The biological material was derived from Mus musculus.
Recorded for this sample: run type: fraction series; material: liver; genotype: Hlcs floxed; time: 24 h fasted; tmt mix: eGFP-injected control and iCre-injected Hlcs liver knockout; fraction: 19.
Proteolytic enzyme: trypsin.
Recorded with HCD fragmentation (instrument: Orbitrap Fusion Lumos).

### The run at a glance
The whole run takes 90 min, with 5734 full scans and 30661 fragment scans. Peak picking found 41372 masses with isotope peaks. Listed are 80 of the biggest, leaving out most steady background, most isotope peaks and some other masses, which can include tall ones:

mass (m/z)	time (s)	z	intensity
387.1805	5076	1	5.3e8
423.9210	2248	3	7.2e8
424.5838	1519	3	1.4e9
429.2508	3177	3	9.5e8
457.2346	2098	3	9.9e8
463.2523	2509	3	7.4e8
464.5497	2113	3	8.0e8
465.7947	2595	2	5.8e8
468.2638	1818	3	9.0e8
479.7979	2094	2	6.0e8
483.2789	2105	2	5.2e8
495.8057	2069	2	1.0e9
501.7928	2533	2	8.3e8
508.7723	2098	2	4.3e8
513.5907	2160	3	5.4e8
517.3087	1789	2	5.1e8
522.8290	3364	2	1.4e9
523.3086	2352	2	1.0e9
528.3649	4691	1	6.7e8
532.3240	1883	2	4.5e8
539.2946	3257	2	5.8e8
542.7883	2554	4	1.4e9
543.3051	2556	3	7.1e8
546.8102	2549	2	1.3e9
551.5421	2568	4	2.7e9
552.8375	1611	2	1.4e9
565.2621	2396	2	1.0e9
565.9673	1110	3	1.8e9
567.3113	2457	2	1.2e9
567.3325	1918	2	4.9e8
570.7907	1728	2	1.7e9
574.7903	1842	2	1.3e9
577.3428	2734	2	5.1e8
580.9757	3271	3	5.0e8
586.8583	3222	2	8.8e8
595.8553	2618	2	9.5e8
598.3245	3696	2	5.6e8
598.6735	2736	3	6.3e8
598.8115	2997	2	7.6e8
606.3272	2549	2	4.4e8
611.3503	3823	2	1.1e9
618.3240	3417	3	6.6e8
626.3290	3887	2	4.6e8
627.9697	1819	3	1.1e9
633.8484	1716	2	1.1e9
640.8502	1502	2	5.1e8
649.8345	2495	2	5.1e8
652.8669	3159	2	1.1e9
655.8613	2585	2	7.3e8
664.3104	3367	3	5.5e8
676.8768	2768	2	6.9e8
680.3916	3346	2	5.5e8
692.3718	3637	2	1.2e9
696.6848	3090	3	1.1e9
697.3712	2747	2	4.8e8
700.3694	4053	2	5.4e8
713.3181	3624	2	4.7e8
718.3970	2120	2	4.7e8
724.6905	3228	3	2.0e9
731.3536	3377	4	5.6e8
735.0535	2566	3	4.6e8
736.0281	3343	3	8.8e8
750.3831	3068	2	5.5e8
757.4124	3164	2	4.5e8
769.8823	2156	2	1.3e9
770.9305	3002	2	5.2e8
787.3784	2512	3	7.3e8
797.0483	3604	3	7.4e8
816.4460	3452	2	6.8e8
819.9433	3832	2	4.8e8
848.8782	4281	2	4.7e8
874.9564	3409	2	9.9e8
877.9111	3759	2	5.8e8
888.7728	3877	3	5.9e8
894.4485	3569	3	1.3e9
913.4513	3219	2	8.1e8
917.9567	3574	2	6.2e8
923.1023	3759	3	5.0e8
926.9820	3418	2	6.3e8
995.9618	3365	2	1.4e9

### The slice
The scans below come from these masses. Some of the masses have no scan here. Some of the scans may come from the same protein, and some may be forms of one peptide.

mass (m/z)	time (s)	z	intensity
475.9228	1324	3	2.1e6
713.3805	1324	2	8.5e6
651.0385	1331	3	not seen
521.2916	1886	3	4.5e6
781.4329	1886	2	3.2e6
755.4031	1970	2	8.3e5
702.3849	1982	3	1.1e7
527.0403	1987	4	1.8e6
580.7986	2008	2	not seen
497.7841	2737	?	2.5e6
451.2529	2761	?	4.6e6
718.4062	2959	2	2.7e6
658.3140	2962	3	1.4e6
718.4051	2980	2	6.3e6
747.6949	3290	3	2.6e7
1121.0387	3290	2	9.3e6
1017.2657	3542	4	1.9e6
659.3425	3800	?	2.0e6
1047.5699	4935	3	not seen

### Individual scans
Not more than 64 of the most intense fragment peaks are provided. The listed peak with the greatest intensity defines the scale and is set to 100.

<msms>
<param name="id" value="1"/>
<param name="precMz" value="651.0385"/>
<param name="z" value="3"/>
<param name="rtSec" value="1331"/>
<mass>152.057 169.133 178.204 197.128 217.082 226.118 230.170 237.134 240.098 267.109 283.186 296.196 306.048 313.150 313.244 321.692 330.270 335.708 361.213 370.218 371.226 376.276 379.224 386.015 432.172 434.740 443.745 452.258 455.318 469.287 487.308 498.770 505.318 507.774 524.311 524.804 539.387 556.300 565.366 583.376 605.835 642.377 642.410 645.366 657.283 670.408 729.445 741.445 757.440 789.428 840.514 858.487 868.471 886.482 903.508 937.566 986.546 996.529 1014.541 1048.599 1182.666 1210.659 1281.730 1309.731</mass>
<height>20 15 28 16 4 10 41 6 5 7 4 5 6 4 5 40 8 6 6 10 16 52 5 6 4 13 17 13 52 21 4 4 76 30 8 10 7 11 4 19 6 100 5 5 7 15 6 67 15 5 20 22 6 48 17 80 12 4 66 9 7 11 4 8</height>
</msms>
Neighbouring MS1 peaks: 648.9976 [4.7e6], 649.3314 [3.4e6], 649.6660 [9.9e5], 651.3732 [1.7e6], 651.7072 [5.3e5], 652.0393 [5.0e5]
Marked peaks: {"169.13": "int(PV-CO)", "197.13": "int(PV)", "217.08": "int(SE)", "226.12": "int(PQ)", "230.17": "cleaved tag", "237.13": "int(VH)", "267.11": "int(HE)", "283.19": "b3-H2O 2+", "296.20": "int(PVV)", "313.15": "int(PQS)", "321.69": "y3 2+", "330.27": "a1", "335.71": "b4 2+", "370.22": "b5-H2O 2+", "371.23": "y4 2+", "376.28": "y1", "379.22": "b5 2+", "432.17": "int(QSSE)", "434.74": "b6-H2O 2+", "443.75": "b6 2+", "455.32": "b2", "469.29": "y6 2+", "487.31": "y2-H2O", "498.77": "b7-H2O 2+", "505.32": "y2", "507.77": "b7 2+", "524.31": "y7-H2O 2+", "524.80": "y7-NH3 2+", "556.30": "b8 2+", "565.37": "b3-H2O", "583.38": "b3", "605.84": "b9 2+", "642.38": "y3", "642.41": "a4", "645.37": "precursor-NH3 3+", "657.28": "int(PQSSEQ)", "670.41": "b4", "729.45": "a5", "741.45": "y4", "757.44": "b5", "840.51": "y5", "858.49": "a6", "868.47": "b6-H2O", "886.48": "b6", "937.57": "y6", "986.55": "a7", "996.53": "b7-H2O", "1014.54": "b7", "1048.60": "y7-NH3", "1182.67": "a9", "1210.66": "b9", "1281.73": "a10", "1309.73": "b10"}
Call: [TMT6plex]-KPQSSEQPVVHEK[TMT6plex]
Estimated confidence: toss-up
Lower-ranked matches: K[TMT6plex]PQSSEQPVVHEK[TMT6plex] [toss-up]
The peaks do not settle the modification site.
Protein: Calpastatin (Cast, P51125)

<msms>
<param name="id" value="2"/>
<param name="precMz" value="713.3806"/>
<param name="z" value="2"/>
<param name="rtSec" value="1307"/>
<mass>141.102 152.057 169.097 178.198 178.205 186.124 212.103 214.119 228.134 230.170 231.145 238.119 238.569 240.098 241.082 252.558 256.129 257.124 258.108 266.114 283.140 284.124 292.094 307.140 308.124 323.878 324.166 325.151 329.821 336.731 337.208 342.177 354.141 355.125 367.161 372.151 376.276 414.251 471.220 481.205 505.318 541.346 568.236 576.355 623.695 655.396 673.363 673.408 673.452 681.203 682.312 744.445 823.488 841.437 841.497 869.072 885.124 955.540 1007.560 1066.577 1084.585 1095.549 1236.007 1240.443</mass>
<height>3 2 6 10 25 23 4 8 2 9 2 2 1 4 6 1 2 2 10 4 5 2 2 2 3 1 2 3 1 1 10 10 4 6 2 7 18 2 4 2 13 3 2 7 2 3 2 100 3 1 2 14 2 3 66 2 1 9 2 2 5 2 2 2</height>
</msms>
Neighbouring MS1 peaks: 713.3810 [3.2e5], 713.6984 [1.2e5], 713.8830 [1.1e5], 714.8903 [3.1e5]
Marked peaks: {"141.10": "int(PA-CO)", "169.10": "int(PA)", "186.12": "a2", "212.10": "int(NP)", "214.12": "b2", "228.13": "int(VQ)", "230.17": "cleaved tag", "240.10": "int(QE-H2O)", "258.11": "int(QE)", "283.14": "int(NPA)", "324.17": "b3-H2O", "325.15": "b3-NH3", "342.18": "b3", "354.14": "int(QEN-H2O)", "372.15": "int(QEN)", "376.28": "y1", "471.22": "b4", "505.32": "y2", "568.24": "b5-NH3", "576.36": "y3", "655.40": "y4-H2O", "673.41": "y4", "682.31": "b6", "744.45": "y5", "823.49": "y6-H2O", "841.50": "y6", "955.54": "y7", "1066.58": "y8-H2O", "1084.59": "y8"}
Call: NVQENPAPAEK[TMT6plex]
Estimated confidence: near certain
Protein: Zinc phosphodiesterase ELAC protein 2 (Elac2, Q80Y81)

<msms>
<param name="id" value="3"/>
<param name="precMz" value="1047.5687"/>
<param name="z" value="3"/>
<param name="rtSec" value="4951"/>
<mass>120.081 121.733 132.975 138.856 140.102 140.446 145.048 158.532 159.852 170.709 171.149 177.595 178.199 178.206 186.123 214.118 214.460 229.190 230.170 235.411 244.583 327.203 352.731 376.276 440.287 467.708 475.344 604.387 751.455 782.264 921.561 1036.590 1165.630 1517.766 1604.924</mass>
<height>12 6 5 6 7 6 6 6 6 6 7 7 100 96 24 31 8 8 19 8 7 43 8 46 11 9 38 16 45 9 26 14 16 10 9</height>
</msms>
Marked peaks: {"120.08": "immonium F", "186.12": "a2", "214.12": "b2", "230.17": "cleaved tag", "327.20": "b3", "376.28": "y1", "440.29": "b4", "475.34": "y2", "604.39": "y3", "751.46": "y4", "921.56": "y6", "1036.59": "y7", "1165.63": "y8", "1517.77": "b15-H2O"}
Call: NVLIFDLGGGTFDVSILTIEDGIFEVK[TMT6plex]
Estimated confidence: very likely
Protein: Heat shock cognate 71 kDa protein (Hspa8, P63017) (or a close relative)

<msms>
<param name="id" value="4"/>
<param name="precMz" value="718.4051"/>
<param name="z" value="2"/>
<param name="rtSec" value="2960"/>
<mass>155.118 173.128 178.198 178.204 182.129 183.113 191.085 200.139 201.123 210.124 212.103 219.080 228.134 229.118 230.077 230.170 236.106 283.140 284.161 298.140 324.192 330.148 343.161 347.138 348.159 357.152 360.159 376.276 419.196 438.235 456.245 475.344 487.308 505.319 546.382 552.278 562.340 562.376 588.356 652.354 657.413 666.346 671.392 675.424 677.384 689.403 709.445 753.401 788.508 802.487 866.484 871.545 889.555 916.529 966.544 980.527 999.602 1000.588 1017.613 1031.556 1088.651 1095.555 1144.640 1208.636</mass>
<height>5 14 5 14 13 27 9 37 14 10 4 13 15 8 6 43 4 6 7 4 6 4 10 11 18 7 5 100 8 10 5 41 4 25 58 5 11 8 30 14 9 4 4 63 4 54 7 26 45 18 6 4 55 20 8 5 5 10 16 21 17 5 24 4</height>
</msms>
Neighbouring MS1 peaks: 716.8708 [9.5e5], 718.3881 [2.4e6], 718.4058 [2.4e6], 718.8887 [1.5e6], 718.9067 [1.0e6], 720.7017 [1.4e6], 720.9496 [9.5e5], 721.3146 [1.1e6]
Marked peaks: {"173.13": "a2", "183.11": "b2-H2O", "191.09": "int(M[Oxidation]A-CO)", "201.12": "b2", "219.08": "int(M[Oxidation]A)", "230.17": "cleaved tag", "284.16": "b3-CH4SO", "330.15": "b3-H2O", "347.14": "int(M[Oxidation]AQ)", "348.16": "b3", "376.28": "y1", "419.20": "b4", "475.34": "y2", "546.38": "y3", "657.41": "y4-H2O", "675.42": "y4", "788.51": "y5", "871.55": "y6-H2O", "889.56": "y6", "999.60": "y7-H2O", "1000.59": "y7-NH3", "1017.61": "y7", "1088.65": "y8"}
Call: SLM[Oxidation]AQTLEAVK[TMT6plex]
Estimated confidence: near certain
Protein: Small ribosomal subunit protein uS7m (Mrps7, Q80X85)

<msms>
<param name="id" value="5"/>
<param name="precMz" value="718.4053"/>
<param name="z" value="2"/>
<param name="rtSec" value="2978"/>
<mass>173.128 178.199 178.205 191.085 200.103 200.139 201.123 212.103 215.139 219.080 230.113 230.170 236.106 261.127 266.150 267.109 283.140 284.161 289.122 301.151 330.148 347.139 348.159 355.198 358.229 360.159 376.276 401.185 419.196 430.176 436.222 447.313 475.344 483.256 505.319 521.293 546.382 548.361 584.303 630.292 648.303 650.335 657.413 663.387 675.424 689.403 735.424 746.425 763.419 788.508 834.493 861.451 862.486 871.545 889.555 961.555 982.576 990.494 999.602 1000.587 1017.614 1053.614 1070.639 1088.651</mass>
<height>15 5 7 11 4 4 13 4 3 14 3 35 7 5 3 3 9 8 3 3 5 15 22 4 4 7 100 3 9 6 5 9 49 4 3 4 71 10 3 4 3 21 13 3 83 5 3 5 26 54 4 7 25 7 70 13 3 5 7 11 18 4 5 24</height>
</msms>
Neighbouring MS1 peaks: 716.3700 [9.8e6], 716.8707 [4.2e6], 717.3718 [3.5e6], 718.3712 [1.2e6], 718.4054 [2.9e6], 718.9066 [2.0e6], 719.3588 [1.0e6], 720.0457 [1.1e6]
Same precursor as scan 4 and at about the same time. The peaks in common include scan 4's y1, y2, y3, y4, y5, y6, y7 and y8.
Marked peaks: {"173.13": "a2", "191.09": "int(M[Oxidation]A-CO)", "200.10": "int(AQ)", "201.12": "b2", "212.10": "int(QT-H2O)", "215.14": "int(TL)", "219.08": "int(M[Oxidation]A)", "230.11": "int(QT)", "230.17": "cleaved tag", "261.13": "int(LM[Oxidation])", "283.14": "int(AQT-H2O)", "284.16": "b3-CH4SO", "301.15": "int(AQT)", "330.15": "b3-H2O", "347.14": "int(M[Oxidation]AQ)", "348.16": "b3", "355.20": "b4-CH4SO", "376.28": "y1", "401.19": "b4-H2O", "419.20": "b4", "475.34": "y2", "483.26": "b5-CH4SO", "546.38": "y3", "584.30": "b6-CH4SO", "630.29": "b6-H2O", "648.30": "b6", "657.41": "y4-H2O", "675.42": "y4", "788.51": "y5", "871.55": "y6-H2O", "889.56": "y6", "999.60": "y7-H2O", "1000.59": "y7-NH3", "1017.61": "y7", "1070.64": "y8-H2O", "1088.65": "y8"}
Call: SLM[Oxidation]AQTLEAVK[TMT6plex]
Estimated confidence: near certain
Protein: Small ribosomal subunit protein uS7m (Mrps7, Q80X85)

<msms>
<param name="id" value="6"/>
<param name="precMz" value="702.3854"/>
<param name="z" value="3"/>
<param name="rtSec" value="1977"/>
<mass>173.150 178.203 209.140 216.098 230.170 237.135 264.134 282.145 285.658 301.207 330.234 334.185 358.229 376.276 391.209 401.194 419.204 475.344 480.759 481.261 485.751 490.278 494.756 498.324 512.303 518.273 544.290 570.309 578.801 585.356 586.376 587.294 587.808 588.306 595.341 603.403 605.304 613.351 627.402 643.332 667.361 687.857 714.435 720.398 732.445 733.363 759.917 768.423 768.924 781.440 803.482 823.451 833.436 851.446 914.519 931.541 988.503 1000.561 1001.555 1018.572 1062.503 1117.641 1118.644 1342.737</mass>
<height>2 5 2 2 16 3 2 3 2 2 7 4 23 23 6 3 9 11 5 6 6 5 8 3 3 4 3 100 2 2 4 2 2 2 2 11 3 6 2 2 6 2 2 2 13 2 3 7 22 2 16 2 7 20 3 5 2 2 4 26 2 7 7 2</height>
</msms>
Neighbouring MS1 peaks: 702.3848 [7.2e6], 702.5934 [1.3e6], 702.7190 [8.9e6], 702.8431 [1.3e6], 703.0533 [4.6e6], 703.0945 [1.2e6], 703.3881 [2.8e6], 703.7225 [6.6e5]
Marked peaks: {"209.14": "int(HV-CO)", "216.10": "int(SQ)", "230.17": "cleaved tag", "237.14": "int(HV)", "264.13": "int(PPS-H2O)", "282.15": "int(PPS)", "330.23": "a1", "358.23": "b1", "376.28": "y1", "419.20": "int(PPSH)", "475.34": "y2", "485.75": "b7-H2O 2+", "494.76": "b7 2+", "518.27": "int(PPSHV)", "544.29": "b8 2+", "570.31": "b3", "578.80": "b9-H2O 2+", "586.38": "y3-NH3", "587.81": "b9 2+", "588.31": "b9 2+ M+1", "603.40": "y3", "605.30": "int(PPSHVS)", "667.36": "b4", "714.44": "y4-H2O", "732.45": "y4", "759.92": "y12-NH3 2+", "768.42": "y12 2+", "803.48": "y5", "823.45": "a6", "833.44": "b6-H2O", "851.45": "b6", "914.52": "y6-NH3", "931.54": "y6", "988.50": "b7", "1000.56": "y7-H2O", "1001.56": "y7-NH3", "1018.57": "y7", "1117.64": "y8", "1118.64": "y8 M+1"}
Call: [TMT6plex]-QPDPPSHVSQAEQVK[TMT6plex]
Estimated confidence: near certain
Protein: Calpastatin (Cast, P51125)

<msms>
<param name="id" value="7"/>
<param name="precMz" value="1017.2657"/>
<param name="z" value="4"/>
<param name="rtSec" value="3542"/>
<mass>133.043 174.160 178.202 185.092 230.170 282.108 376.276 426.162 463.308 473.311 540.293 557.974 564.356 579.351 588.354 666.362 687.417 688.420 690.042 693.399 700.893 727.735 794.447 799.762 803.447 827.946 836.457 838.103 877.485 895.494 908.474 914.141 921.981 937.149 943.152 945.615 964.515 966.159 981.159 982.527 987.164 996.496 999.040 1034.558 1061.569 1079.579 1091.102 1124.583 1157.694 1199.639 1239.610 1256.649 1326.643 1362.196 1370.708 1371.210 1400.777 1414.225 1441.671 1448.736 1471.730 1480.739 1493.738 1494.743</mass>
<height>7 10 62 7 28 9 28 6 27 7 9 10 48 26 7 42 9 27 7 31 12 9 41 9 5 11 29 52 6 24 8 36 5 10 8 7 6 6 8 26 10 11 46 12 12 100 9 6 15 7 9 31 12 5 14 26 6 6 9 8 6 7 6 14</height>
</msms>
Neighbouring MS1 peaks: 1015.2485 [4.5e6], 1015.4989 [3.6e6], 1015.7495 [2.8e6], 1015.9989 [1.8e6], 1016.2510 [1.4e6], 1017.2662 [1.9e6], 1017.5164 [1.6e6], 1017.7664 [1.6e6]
Marked peaks: {"133.04": "immonium C(cam)", "185.09": "int(PS)", "230.17": "cleaved tag", "376.28": "y1", "463.31": "y2", "473.31": "b4 2+", "540.29": "y8 2+", "557.97": "b10 3+", "564.36": "y3", "579.35": "b6 2+", "588.35": "b3", "666.36": "b13 3+", "690.04": "b14 3+", "693.40": "y4", "700.89": "b8 2+", "727.74": "b15 3+", "794.45": "y5", "799.76": "b17 3+", "827.95": "b10-NH3 2+", "836.46": "b10 2+", "838.10": "b18 3+", "877.49": "y6-H2O", "895.49": "y6", "914.14": "b20 3+", "943.15": "b21 3+", "945.62": "b4", "964.52": "y7-H2O", "982.53": "y7", "996.50": "b22 3+", "999.04": "b13 2+", "1034.56": "b14 2+", "1061.57": "y8-H2O", "1079.58": "y8", "1091.10": "b15 2+", "1157.69": "b6", "1239.61": "y9", "1256.65": "b18 2+", "1326.64": "y10", "1362.20": "b20-NH3 2+", "1370.71": "b20 2+", "1371.21": "b20 2+ M+1", "1400.78": "b8", "1414.23": "b21 2+", "1441.67": "y11"}
Call: K[TMT6plex]TEK[TMT6plex]PDQDRDPIDALSEDLDSC[Carbamidomethyl]PSTTETSK[TMT6plex]
Estimated confidence: likely
Lower-ranked matches: [TMT6plex]-KTEK[TMT6plex]PDQDRDPIDALSEDLDSC[Carbamidomethyl]PSTTETSK[TMT6plex] [long shot]
The peaks do not settle the modification site.
Protein: Calpastatin (Cast, P51125)

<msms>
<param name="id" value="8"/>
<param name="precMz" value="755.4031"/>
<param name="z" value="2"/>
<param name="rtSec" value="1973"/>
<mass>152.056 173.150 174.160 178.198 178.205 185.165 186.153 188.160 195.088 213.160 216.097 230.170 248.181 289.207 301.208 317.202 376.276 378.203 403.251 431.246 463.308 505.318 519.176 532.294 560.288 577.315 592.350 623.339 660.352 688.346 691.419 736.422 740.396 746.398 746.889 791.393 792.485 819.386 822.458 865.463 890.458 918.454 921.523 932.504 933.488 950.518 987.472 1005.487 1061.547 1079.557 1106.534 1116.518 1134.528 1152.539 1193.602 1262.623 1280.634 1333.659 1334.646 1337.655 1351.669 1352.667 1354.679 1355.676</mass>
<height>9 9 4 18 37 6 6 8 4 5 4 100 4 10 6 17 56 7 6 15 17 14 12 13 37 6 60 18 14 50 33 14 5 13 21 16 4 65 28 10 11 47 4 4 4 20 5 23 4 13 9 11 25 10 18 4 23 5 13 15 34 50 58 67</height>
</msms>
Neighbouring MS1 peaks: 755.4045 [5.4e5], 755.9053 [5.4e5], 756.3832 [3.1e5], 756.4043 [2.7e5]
Marked peaks: {"230.17": "cleaved tag", "289.21": "a1", "317.20": "b1", "376.28": "y1", "403.25": "a2", "431.25": "b2", "505.32": "y2", "532.29": "a3", "560.29": "b3", "592.35": "y3", "660.35": "a4", "688.35": "b4", "691.42": "y4", "746.40": "precursor-H2O 2+", "746.89": "precursor-NH3 2+", "791.39": "a5", "819.39": "b5", "822.46": "y5", "890.46": "a6", "918.45": "b6", "932.50": "y6-H2O", "933.49": "y6-NH3", "950.52": "y6", "987.47": "b7-H2O", "1005.49": "b7", "1061.55": "y7-H2O", "1079.56": "y7", "1106.53": "a8", "1116.52": "b8-H2O", "1134.53": "b8", "1193.60": "y8"}
Call: [TMT6plex]-SNEQMVSEK[TMT6plex]
Estimated confidence: near certain
Protein: Calpastatin (Cast, P51125)

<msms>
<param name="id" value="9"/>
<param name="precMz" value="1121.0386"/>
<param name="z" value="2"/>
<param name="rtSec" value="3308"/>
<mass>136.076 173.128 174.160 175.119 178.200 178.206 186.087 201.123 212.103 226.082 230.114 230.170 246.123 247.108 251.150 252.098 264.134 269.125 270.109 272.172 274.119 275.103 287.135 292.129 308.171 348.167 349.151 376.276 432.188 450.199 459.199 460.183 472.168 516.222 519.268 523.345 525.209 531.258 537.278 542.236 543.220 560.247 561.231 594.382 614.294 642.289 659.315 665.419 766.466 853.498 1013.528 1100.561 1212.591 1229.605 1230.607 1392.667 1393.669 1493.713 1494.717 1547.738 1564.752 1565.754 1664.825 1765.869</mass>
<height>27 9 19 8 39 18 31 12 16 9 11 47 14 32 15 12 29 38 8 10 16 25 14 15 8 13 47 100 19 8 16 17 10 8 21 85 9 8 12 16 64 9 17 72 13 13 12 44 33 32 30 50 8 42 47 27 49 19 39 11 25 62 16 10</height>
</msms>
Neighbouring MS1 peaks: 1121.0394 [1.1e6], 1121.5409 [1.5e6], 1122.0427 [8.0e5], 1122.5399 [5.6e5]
Marked peaks: {"136.08": "immonium Y", "173.13": "int(TV-CO)", "186.09": "int(GQ)", "201.12": "int(TV)", "212.10": "int(QT-H2O)", "230.11": "int(QT)", "230.17": "cleaved tag", "264.13": "a2", "269.13": "int(GQT-H2O)", "274.12": "b2-H2O", "275.10": "b2-NH3", "287.14": "int(GQT)", "292.13": "b2", "349.15": "b3", "376.28": "y1", "450.20": "int(YGQT)", "459.20": "b4-H2O", "460.18": "b4-NH3", "523.35": "y2", "560.25": "b5-H2O", "561.23": "b5-NH3", "594.38": "y3", "659.32": "b6-H2O", "665.42": "y4", "766.47": "y5", "853.50": "y6", "1013.53": "y7", "1100.56": "y8", "1229.61": "y9", "1230.61": "y9 M+1", "1392.67": "y10", "1493.71": "y11", "1547.74": "y12-NH3", "1564.75": "y12"}
Call: QYGQTVATYESC[Carbamidomethyl]STAAFK[TMT6plex]
Estimated confidence: near certain
Protein: Carnitine O-palmitoyltransferase 2, mitochondrial (Cpt2, P52825)

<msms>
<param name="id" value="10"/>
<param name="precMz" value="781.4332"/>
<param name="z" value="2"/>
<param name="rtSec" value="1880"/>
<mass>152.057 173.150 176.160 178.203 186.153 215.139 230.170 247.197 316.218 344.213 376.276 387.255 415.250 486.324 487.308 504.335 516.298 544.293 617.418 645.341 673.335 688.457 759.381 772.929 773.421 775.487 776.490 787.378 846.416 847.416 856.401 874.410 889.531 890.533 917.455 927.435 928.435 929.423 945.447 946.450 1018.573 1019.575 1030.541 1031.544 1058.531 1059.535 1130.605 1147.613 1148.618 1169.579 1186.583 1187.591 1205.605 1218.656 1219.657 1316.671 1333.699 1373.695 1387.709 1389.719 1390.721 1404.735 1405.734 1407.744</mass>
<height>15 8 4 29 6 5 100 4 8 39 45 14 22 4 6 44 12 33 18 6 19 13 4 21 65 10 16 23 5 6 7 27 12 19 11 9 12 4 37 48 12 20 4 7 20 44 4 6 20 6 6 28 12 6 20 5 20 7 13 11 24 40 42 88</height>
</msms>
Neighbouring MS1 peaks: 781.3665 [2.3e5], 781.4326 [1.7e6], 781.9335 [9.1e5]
Marked peaks: {"230.17": "cleaved tag", "316.22": "a1", "344.21": "b1", "376.28": "y1", "387.26": "a2", "415.25": "b2", "486.32": "y2-H2O", "487.31": "y2-NH3", "504.34": "y2", "516.30": "a3", "544.29": "b3", "617.42": "y3", "645.34": "a4", "673.34": "b4", "688.46": "y4", "759.38": "a5", "775.49": "y5", "787.38": "b5", "846.42": "a6", "856.40": "b6-H2O", "874.41": "b6", "889.53": "y6", "917.46": "a7", "927.44": "b7-H2O", "945.45": "b7", "1018.57": "y7", "1030.54": "a8", "1058.53": "b8", "1147.61": "y8", "1186.58": "b9", "1218.66": "y9"}
Call: [TMT6plex]-NAEENSAIQK[TMT6plex]
Estimated confidence: near certain
Protein: Mannose-binding protein C (Mbl2, P41317)

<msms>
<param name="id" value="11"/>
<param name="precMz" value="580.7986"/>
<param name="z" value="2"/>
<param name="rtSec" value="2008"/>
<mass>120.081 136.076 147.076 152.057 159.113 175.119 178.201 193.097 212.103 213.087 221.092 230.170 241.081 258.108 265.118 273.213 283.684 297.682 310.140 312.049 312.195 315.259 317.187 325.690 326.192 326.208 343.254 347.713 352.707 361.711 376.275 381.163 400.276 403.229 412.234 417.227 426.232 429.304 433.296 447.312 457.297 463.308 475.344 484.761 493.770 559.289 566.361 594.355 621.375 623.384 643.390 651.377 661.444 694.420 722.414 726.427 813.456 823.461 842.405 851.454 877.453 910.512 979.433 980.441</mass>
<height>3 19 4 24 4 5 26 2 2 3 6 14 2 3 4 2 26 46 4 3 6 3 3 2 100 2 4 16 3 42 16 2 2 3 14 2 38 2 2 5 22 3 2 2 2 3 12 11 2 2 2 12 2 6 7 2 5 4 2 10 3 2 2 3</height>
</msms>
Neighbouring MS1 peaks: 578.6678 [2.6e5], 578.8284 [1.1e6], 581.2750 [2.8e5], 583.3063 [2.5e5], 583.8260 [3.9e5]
Marked peaks: {"136.08": "immonium Y", "147.08": "y2", "193.10": "int(YG-CO)", "221.09": "int(YG)", "230.17": "cleaved tag", "258.11": "int(GAE)", "310.14": "y3", "315.26": "a1", "317.19": "b5-H2O 2+", "326.19": "b5 2+", "343.25": "b1", "352.71": "b6-H2O 2+", "361.71": "b6 2+", "381.16": "y8 2+", "400.28": "b2", "417.23": "b7-H2O 2+", "426.23": "b7 2+", "429.30": "a3", "457.30": "b3", "566.36": "a4", "594.36": "b4", "623.38": "a5", "651.38": "b5", "694.42": "a6", "722.41": "b6", "823.46": "a7", "851.45": "b7"}
Call: [TMT6plex]-IGGHGAEYGA
Estimated confidence: near certain
Protein: Hemoglobin subunit alpha (Hba, P01942) (or a close relative)

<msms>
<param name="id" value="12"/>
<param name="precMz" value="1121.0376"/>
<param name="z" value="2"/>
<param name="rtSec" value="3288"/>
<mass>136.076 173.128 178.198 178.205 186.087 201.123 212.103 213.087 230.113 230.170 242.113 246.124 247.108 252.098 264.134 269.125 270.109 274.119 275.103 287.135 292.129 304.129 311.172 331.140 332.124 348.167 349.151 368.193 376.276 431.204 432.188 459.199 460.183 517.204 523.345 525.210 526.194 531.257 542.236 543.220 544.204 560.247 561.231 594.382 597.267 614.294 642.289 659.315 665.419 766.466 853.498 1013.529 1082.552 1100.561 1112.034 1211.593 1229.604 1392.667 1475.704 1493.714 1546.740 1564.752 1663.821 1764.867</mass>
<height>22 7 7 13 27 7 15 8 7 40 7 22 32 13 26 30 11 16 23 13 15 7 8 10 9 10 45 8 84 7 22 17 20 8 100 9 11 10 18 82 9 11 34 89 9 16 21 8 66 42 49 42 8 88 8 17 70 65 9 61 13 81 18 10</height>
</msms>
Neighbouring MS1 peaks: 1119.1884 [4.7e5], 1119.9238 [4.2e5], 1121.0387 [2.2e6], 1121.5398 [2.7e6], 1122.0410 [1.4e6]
Same precursor as scan 9 and at about the same time. Shared peaks include that scan's y5, y6, y7, y8, y9, y10, y11 and y12.
Marked peaks: {"136.08": "immonium Y", "173.13": "int(TV-CO)", "186.09": "int(GQ)", "201.12": "int(TV)", "212.10": "int(QT-H2O)", "230.11": "int(QT)", "230.17": "cleaved tag", "264.13": "a2", "269.13": "int(GQT-H2O)", "274.12": "b2-H2O", "275.10": "b2-NH3", "287.14": "int(GQT)", "292.13": "b2", "331.14": "b3-H2O", "332.12": "b3-NH3", "349.15": "b3", "376.28": "y1", "459.20": "b4-H2O", "460.18": "b4-NH3", "523.35": "y2", "560.25": "b5-H2O", "561.23": "b5-NH3", "594.38": "y3", "659.32": "b6-H2O", "665.42": "y4", "766.47": "y5", "853.50": "y6", "1013.53": "y7", "1082.55": "y8-H2O", "1100.56": "y8", "1112.03": "precursor-H2O 2+", "1211.59": "y9-H2O", "1229.60": "y9", "1392.67": "y10", "1475.70": "y11-H2O", "1493.71": "y11", "1546.74": "y12-H2O", "1564.75": "y12", "1663.82": "y13", "1764.87": "y14"}
Call: QYGQTVATYESC[Carbamidomethyl]STAAFK[TMT6plex]
Estimated confidence: near certain
Protein: Carnitine O-palmitoyltransferase 2, mitochondrial (Cpt2, P52825)

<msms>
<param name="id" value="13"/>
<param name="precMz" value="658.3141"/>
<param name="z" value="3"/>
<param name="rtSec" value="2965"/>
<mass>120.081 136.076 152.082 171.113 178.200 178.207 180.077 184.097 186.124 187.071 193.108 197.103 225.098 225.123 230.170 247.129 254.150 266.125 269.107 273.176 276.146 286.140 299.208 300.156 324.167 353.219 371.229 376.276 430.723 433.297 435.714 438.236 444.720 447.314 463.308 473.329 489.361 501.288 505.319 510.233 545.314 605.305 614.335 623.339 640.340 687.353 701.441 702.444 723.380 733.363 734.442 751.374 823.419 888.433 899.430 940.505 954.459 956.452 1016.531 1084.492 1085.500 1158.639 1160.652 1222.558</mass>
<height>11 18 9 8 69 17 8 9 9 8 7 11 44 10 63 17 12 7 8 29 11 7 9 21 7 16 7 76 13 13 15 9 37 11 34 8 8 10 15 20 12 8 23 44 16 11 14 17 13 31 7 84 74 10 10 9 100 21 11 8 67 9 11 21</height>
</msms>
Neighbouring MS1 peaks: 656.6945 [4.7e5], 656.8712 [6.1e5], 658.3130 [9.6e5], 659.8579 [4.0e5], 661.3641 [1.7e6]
Marked peaks: {"187.07": "int(GE)", "197.10": "a2", "225.10": "b2", "230.17": "cleaved tag", "266.13": "int(QH)", "269.11": "int(HM)", "286.14": "int(VGE)", "300.16": "int(GEL)", "324.17": "b3", "376.28": "y1", "435.71": "b8-H2O 2+", "444.72": "b8 2+", "463.31": "y2", "510.23": "b5", "605.31": "b6-H2O", "623.34": "y3", "723.38": "a7", "733.36": "b7-H2O", "751.37": "b7", "823.42": "y5", "888.43": "b8", "954.46": "y6", "1085.50": "y7", "1222.56": "y8"}
Call: HSVGELQHMMAEC[Carbamidomethyl]SK[TMT6plex]
Estimated confidence: near certain
Protein: Carnitine O-palmitoyltransferase 2, mitochondrial (Cpt2, P52825)

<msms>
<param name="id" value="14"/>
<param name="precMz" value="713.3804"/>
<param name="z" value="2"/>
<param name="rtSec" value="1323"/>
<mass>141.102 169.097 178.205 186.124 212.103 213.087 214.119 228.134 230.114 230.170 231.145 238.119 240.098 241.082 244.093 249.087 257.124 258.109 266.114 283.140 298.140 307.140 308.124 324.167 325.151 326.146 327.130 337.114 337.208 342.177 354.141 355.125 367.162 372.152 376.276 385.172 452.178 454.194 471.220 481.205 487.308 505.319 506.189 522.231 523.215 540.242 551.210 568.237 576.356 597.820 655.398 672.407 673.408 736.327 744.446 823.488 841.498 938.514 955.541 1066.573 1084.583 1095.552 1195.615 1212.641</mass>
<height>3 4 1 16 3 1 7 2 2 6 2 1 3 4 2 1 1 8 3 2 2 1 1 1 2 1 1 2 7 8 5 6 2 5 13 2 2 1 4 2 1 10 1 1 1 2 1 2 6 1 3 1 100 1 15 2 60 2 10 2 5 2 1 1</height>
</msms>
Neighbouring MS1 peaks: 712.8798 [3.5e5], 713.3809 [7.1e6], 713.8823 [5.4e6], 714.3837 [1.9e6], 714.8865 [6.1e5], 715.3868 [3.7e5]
The same precursor as scan 2 and at about the same time. Recurring here: scan 2's y1, y2, y3, y4, y5, y6, y7 and y8.
Marked peaks: {"141.10": "int(PA-CO)", "169.10": "int(PA)", "186.12": "a2", "212.10": "int(NP)", "214.12": "b2", "228.13": "int(VQ)", "230.11": "int(QE-CO)", "230.17": "cleaved tag", "240.10": "int(QE-H2O)", "244.09": "int(EN)", "258.11": "int(QE)", "283.14": "int(NPA)", "298.14": "int(PAE)", "324.17": "b3-H2O", "325.15": "b3-NH3", "342.18": "b3", "354.14": "int(QEN-H2O)", "372.15": "int(QEN)", "376.28": "y1", "454.19": "b4-NH3", "471.22": "b4", "487.31": "y2-H2O", "505.32": "y2", "568.24": "b5-NH3", "576.36": "y3", "597.82": "y9-H2O 2+", "655.40": "y4-H2O", "673.41": "y4", "736.33": "b7-NH3", "744.45": "y5", "823.49": "y6-H2O", "841.50": "y6", "938.51": "y7-NH3", "955.54": "y7", "1066.57": "y8-H2O", "1084.58": "y8", "1195.62": "y9-NH3", "1212.64": "y9"}
Call: NVQENPAPAEK[TMT6plex]
Estimated confidence: near certain
Protein: Zinc phosphodiesterase ELAC protein 2 (Elac2, Q80Y81)

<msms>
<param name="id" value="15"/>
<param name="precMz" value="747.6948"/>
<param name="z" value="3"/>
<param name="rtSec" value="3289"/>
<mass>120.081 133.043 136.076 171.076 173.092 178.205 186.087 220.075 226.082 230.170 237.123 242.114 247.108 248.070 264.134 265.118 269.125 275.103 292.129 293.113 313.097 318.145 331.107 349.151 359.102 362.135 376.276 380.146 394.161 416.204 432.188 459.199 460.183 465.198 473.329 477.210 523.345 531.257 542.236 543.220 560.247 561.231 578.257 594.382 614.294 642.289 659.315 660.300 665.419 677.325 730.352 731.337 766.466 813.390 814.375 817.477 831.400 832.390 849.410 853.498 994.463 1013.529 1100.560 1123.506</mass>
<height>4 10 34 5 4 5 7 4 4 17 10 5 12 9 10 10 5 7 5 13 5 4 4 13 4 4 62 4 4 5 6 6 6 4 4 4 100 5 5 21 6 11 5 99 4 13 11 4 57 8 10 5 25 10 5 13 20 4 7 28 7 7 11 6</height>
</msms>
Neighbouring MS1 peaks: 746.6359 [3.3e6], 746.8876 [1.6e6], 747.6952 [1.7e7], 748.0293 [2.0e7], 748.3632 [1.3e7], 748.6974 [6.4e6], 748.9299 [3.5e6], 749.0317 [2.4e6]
Same neutral mass as scan 9, at another charge and at about the same time. Recurring here: that scan's y1, y2, y3, y4, y5, y6, y7 and y8.
Marked peaks: {"120.08": "immonium F", "133.04": "immonium C(cam)", "136.08": "immonium Y", "173.09": "int(AT)", "186.09": "int(GQ)", "220.08": "int(SC[Carbamidomethyl]-CO)", "230.17": "cleaved tag", "237.12": "int(TY-CO)", "247.11": "int(TY-H2O)", "248.07": "int(SC[Carbamidomethyl])", "264.13": "a2", "265.12": "int(TY)", "275.10": "b2-NH3", "292.13": "b2", "293.11": "int(YE)", "349.15": "b3", "362.14": "int(YES-H2O)", "376.28": "y1", "380.15": "int(YES)", "394.16": "int(TYE)", "459.20": "b4-H2O", "460.18": "b4-NH3", "465.20": "int(ATYE)", "477.21": "b4", "523.35": "y2", "560.25": "b5-H2O", "561.23": "b5-NH3", "578.26": "b5", "594.38": "y3", "659.32": "b6-H2O", "660.30": "b6-NH3", "665.42": "y4", "677.33": "b6", "730.35": "b7-H2O", "731.34": "b7-NH3", "766.47": "y5", "831.40": "b8-H2O", "832.39": "b8-NH3", "849.41": "b8", "853.50": "y6", "994.46": "b9-H2O", "1013.53": "y7", "1100.56": "y8", "1123.51": "b10-H2O"}
Call: QYGQTVATYESC[Carbamidomethyl]STAAFK[TMT6plex]
Estimated confidence: near certain
Protein: Carnitine O-palmitoyltransferase 2, mitochondrial (Cpt2, P52825)

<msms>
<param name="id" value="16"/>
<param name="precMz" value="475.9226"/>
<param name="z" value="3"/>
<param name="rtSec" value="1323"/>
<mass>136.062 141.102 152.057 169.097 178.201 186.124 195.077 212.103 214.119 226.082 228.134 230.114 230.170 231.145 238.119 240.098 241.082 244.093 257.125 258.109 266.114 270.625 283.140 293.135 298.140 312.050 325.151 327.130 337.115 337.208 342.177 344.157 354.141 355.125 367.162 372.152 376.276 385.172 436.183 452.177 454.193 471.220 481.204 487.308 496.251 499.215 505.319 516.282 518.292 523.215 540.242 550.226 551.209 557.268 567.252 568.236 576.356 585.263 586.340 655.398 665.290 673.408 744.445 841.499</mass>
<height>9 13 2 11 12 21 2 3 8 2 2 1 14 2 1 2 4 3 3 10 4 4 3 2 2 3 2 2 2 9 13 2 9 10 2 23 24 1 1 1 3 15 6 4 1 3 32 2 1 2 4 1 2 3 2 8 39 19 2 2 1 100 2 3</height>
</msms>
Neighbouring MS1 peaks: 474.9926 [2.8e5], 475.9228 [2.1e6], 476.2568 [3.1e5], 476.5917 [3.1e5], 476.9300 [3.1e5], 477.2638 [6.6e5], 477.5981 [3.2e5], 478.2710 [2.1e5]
The same neutral mass as scan 14, at another charge and at about the same time. The peaks in common include that scan's b3, b4, y1, y2, y3, y4, y5 and y6.
Marked peaks: {"141.10": "int(PA-CO)", "169.10": "int(PA)", "186.12": "a2", "212.10": "int(NP)", "214.12": "b2", "226.08": "int(EN-H2O)", "228.13": "int(VQ)", "230.11": "int(QE-CO)", "230.17": "cleaved tag", "240.10": "int(QE-H2O)", "244.09": "int(EN)", "258.11": "int(QE)", "283.14": "int(NPA)", "298.14": "int(PAE)", "325.15": "b3-NH3", "337.21": "y4 2+", "342.18": "b3", "354.14": "int(QEN-H2O)", "372.15": "int(QEN)", "376.28": "y1", "454.19": "b4-NH3", "471.22": "b4", "487.31": "y2-H2O", "505.32": "y2", "557.27": "a5", "567.25": "b5-H2O", "568.24": "b5-NH3", "576.36": "y3", "585.26": "b5", "655.40": "y4-H2O", "665.29": "b6-NH3", "673.41": "y4", "744.45": "y5", "841.50": "y6"}
Call: NVQENPAPAEK[TMT6plex]
Estimated confidence: near certain
Protein: Zinc phosphodiesterase ELAC protein 2 (Elac2, Q80Y81)

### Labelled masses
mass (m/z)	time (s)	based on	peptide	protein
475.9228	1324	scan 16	NVQENPAPAEK[TMT6plex]	Elac2
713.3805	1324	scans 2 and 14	NVQENPAPAEK[TMT6plex]	Elac2
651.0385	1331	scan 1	[TMT6plex]-KPQSSEQPVVHEK[TMT6plex] (site uncertain)	Cast
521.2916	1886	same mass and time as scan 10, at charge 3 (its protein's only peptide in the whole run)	[TMT6plex]-NAEENSAIQK[TMT6plex]	Mbl2 (rests on one peptide)
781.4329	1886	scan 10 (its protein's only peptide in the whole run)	[TMT6plex]-NAEENSAIQK[TMT6plex]	Mbl2 (rests on one peptide)
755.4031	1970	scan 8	[TMT6plex]-SNEQMVSEK[TMT6plex]	Cast
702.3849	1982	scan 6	[TMT6plex]-QPDPPSHVSQAEQVK[TMT6plex]	Cast
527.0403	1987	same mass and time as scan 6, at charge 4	[TMT6plex]-QPDPPSHVSQAEQVK[TMT6plex]	Cast
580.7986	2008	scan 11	[TMT6plex]-IGGHGAEYGA	Hba (or a close relative)
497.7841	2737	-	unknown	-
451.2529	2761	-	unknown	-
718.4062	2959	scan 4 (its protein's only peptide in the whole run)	SLM[Oxidation]AQTLEAVK[TMT6plex]	Mrps7 (rests on one peptide)
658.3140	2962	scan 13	HSVGELQHMMAEC[Carbamidomethyl]SK[TMT6plex]	Cpt2
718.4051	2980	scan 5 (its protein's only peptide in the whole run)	SLM[Oxidation]AQTLEAVK[TMT6plex]	Mrps7 (rests on one peptide)
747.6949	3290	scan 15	QYGQTVATYESC[Carbamidomethyl]STAAFK[TMT6plex]	Cpt2
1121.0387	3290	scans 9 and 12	QYGQTVATYESC[Carbamidomethyl]STAAFK[TMT6plex]	Cpt2
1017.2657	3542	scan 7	K[TMT6plex]TEK[TMT6plex]PDQDRDPIDALSEDLDSC[Carbamidomethyl]PSTTETSK[TMT6plex] (site uncertain)	Cast
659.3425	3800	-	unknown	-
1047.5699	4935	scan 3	NVLIFDLGGGTFDVSILTIEDGIFEVK[TMT6plex]	Hspa8 (or a close relative)

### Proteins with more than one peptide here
- Scans 1, 6, 7 and 8: 4 peptides of Calpastatin (Cast, P51125). These scans cover residues 117-129, 165-173, 382-396 and 715-744 of its 788 residues.
- Scans 9, 12, 13 and 15: 2 peptides of Carnitine O-palmitoyltransferase 2, mitochondrial (Cpt2, P52825). These scans cover residues 478-495 and 523-537 of its 658 residues.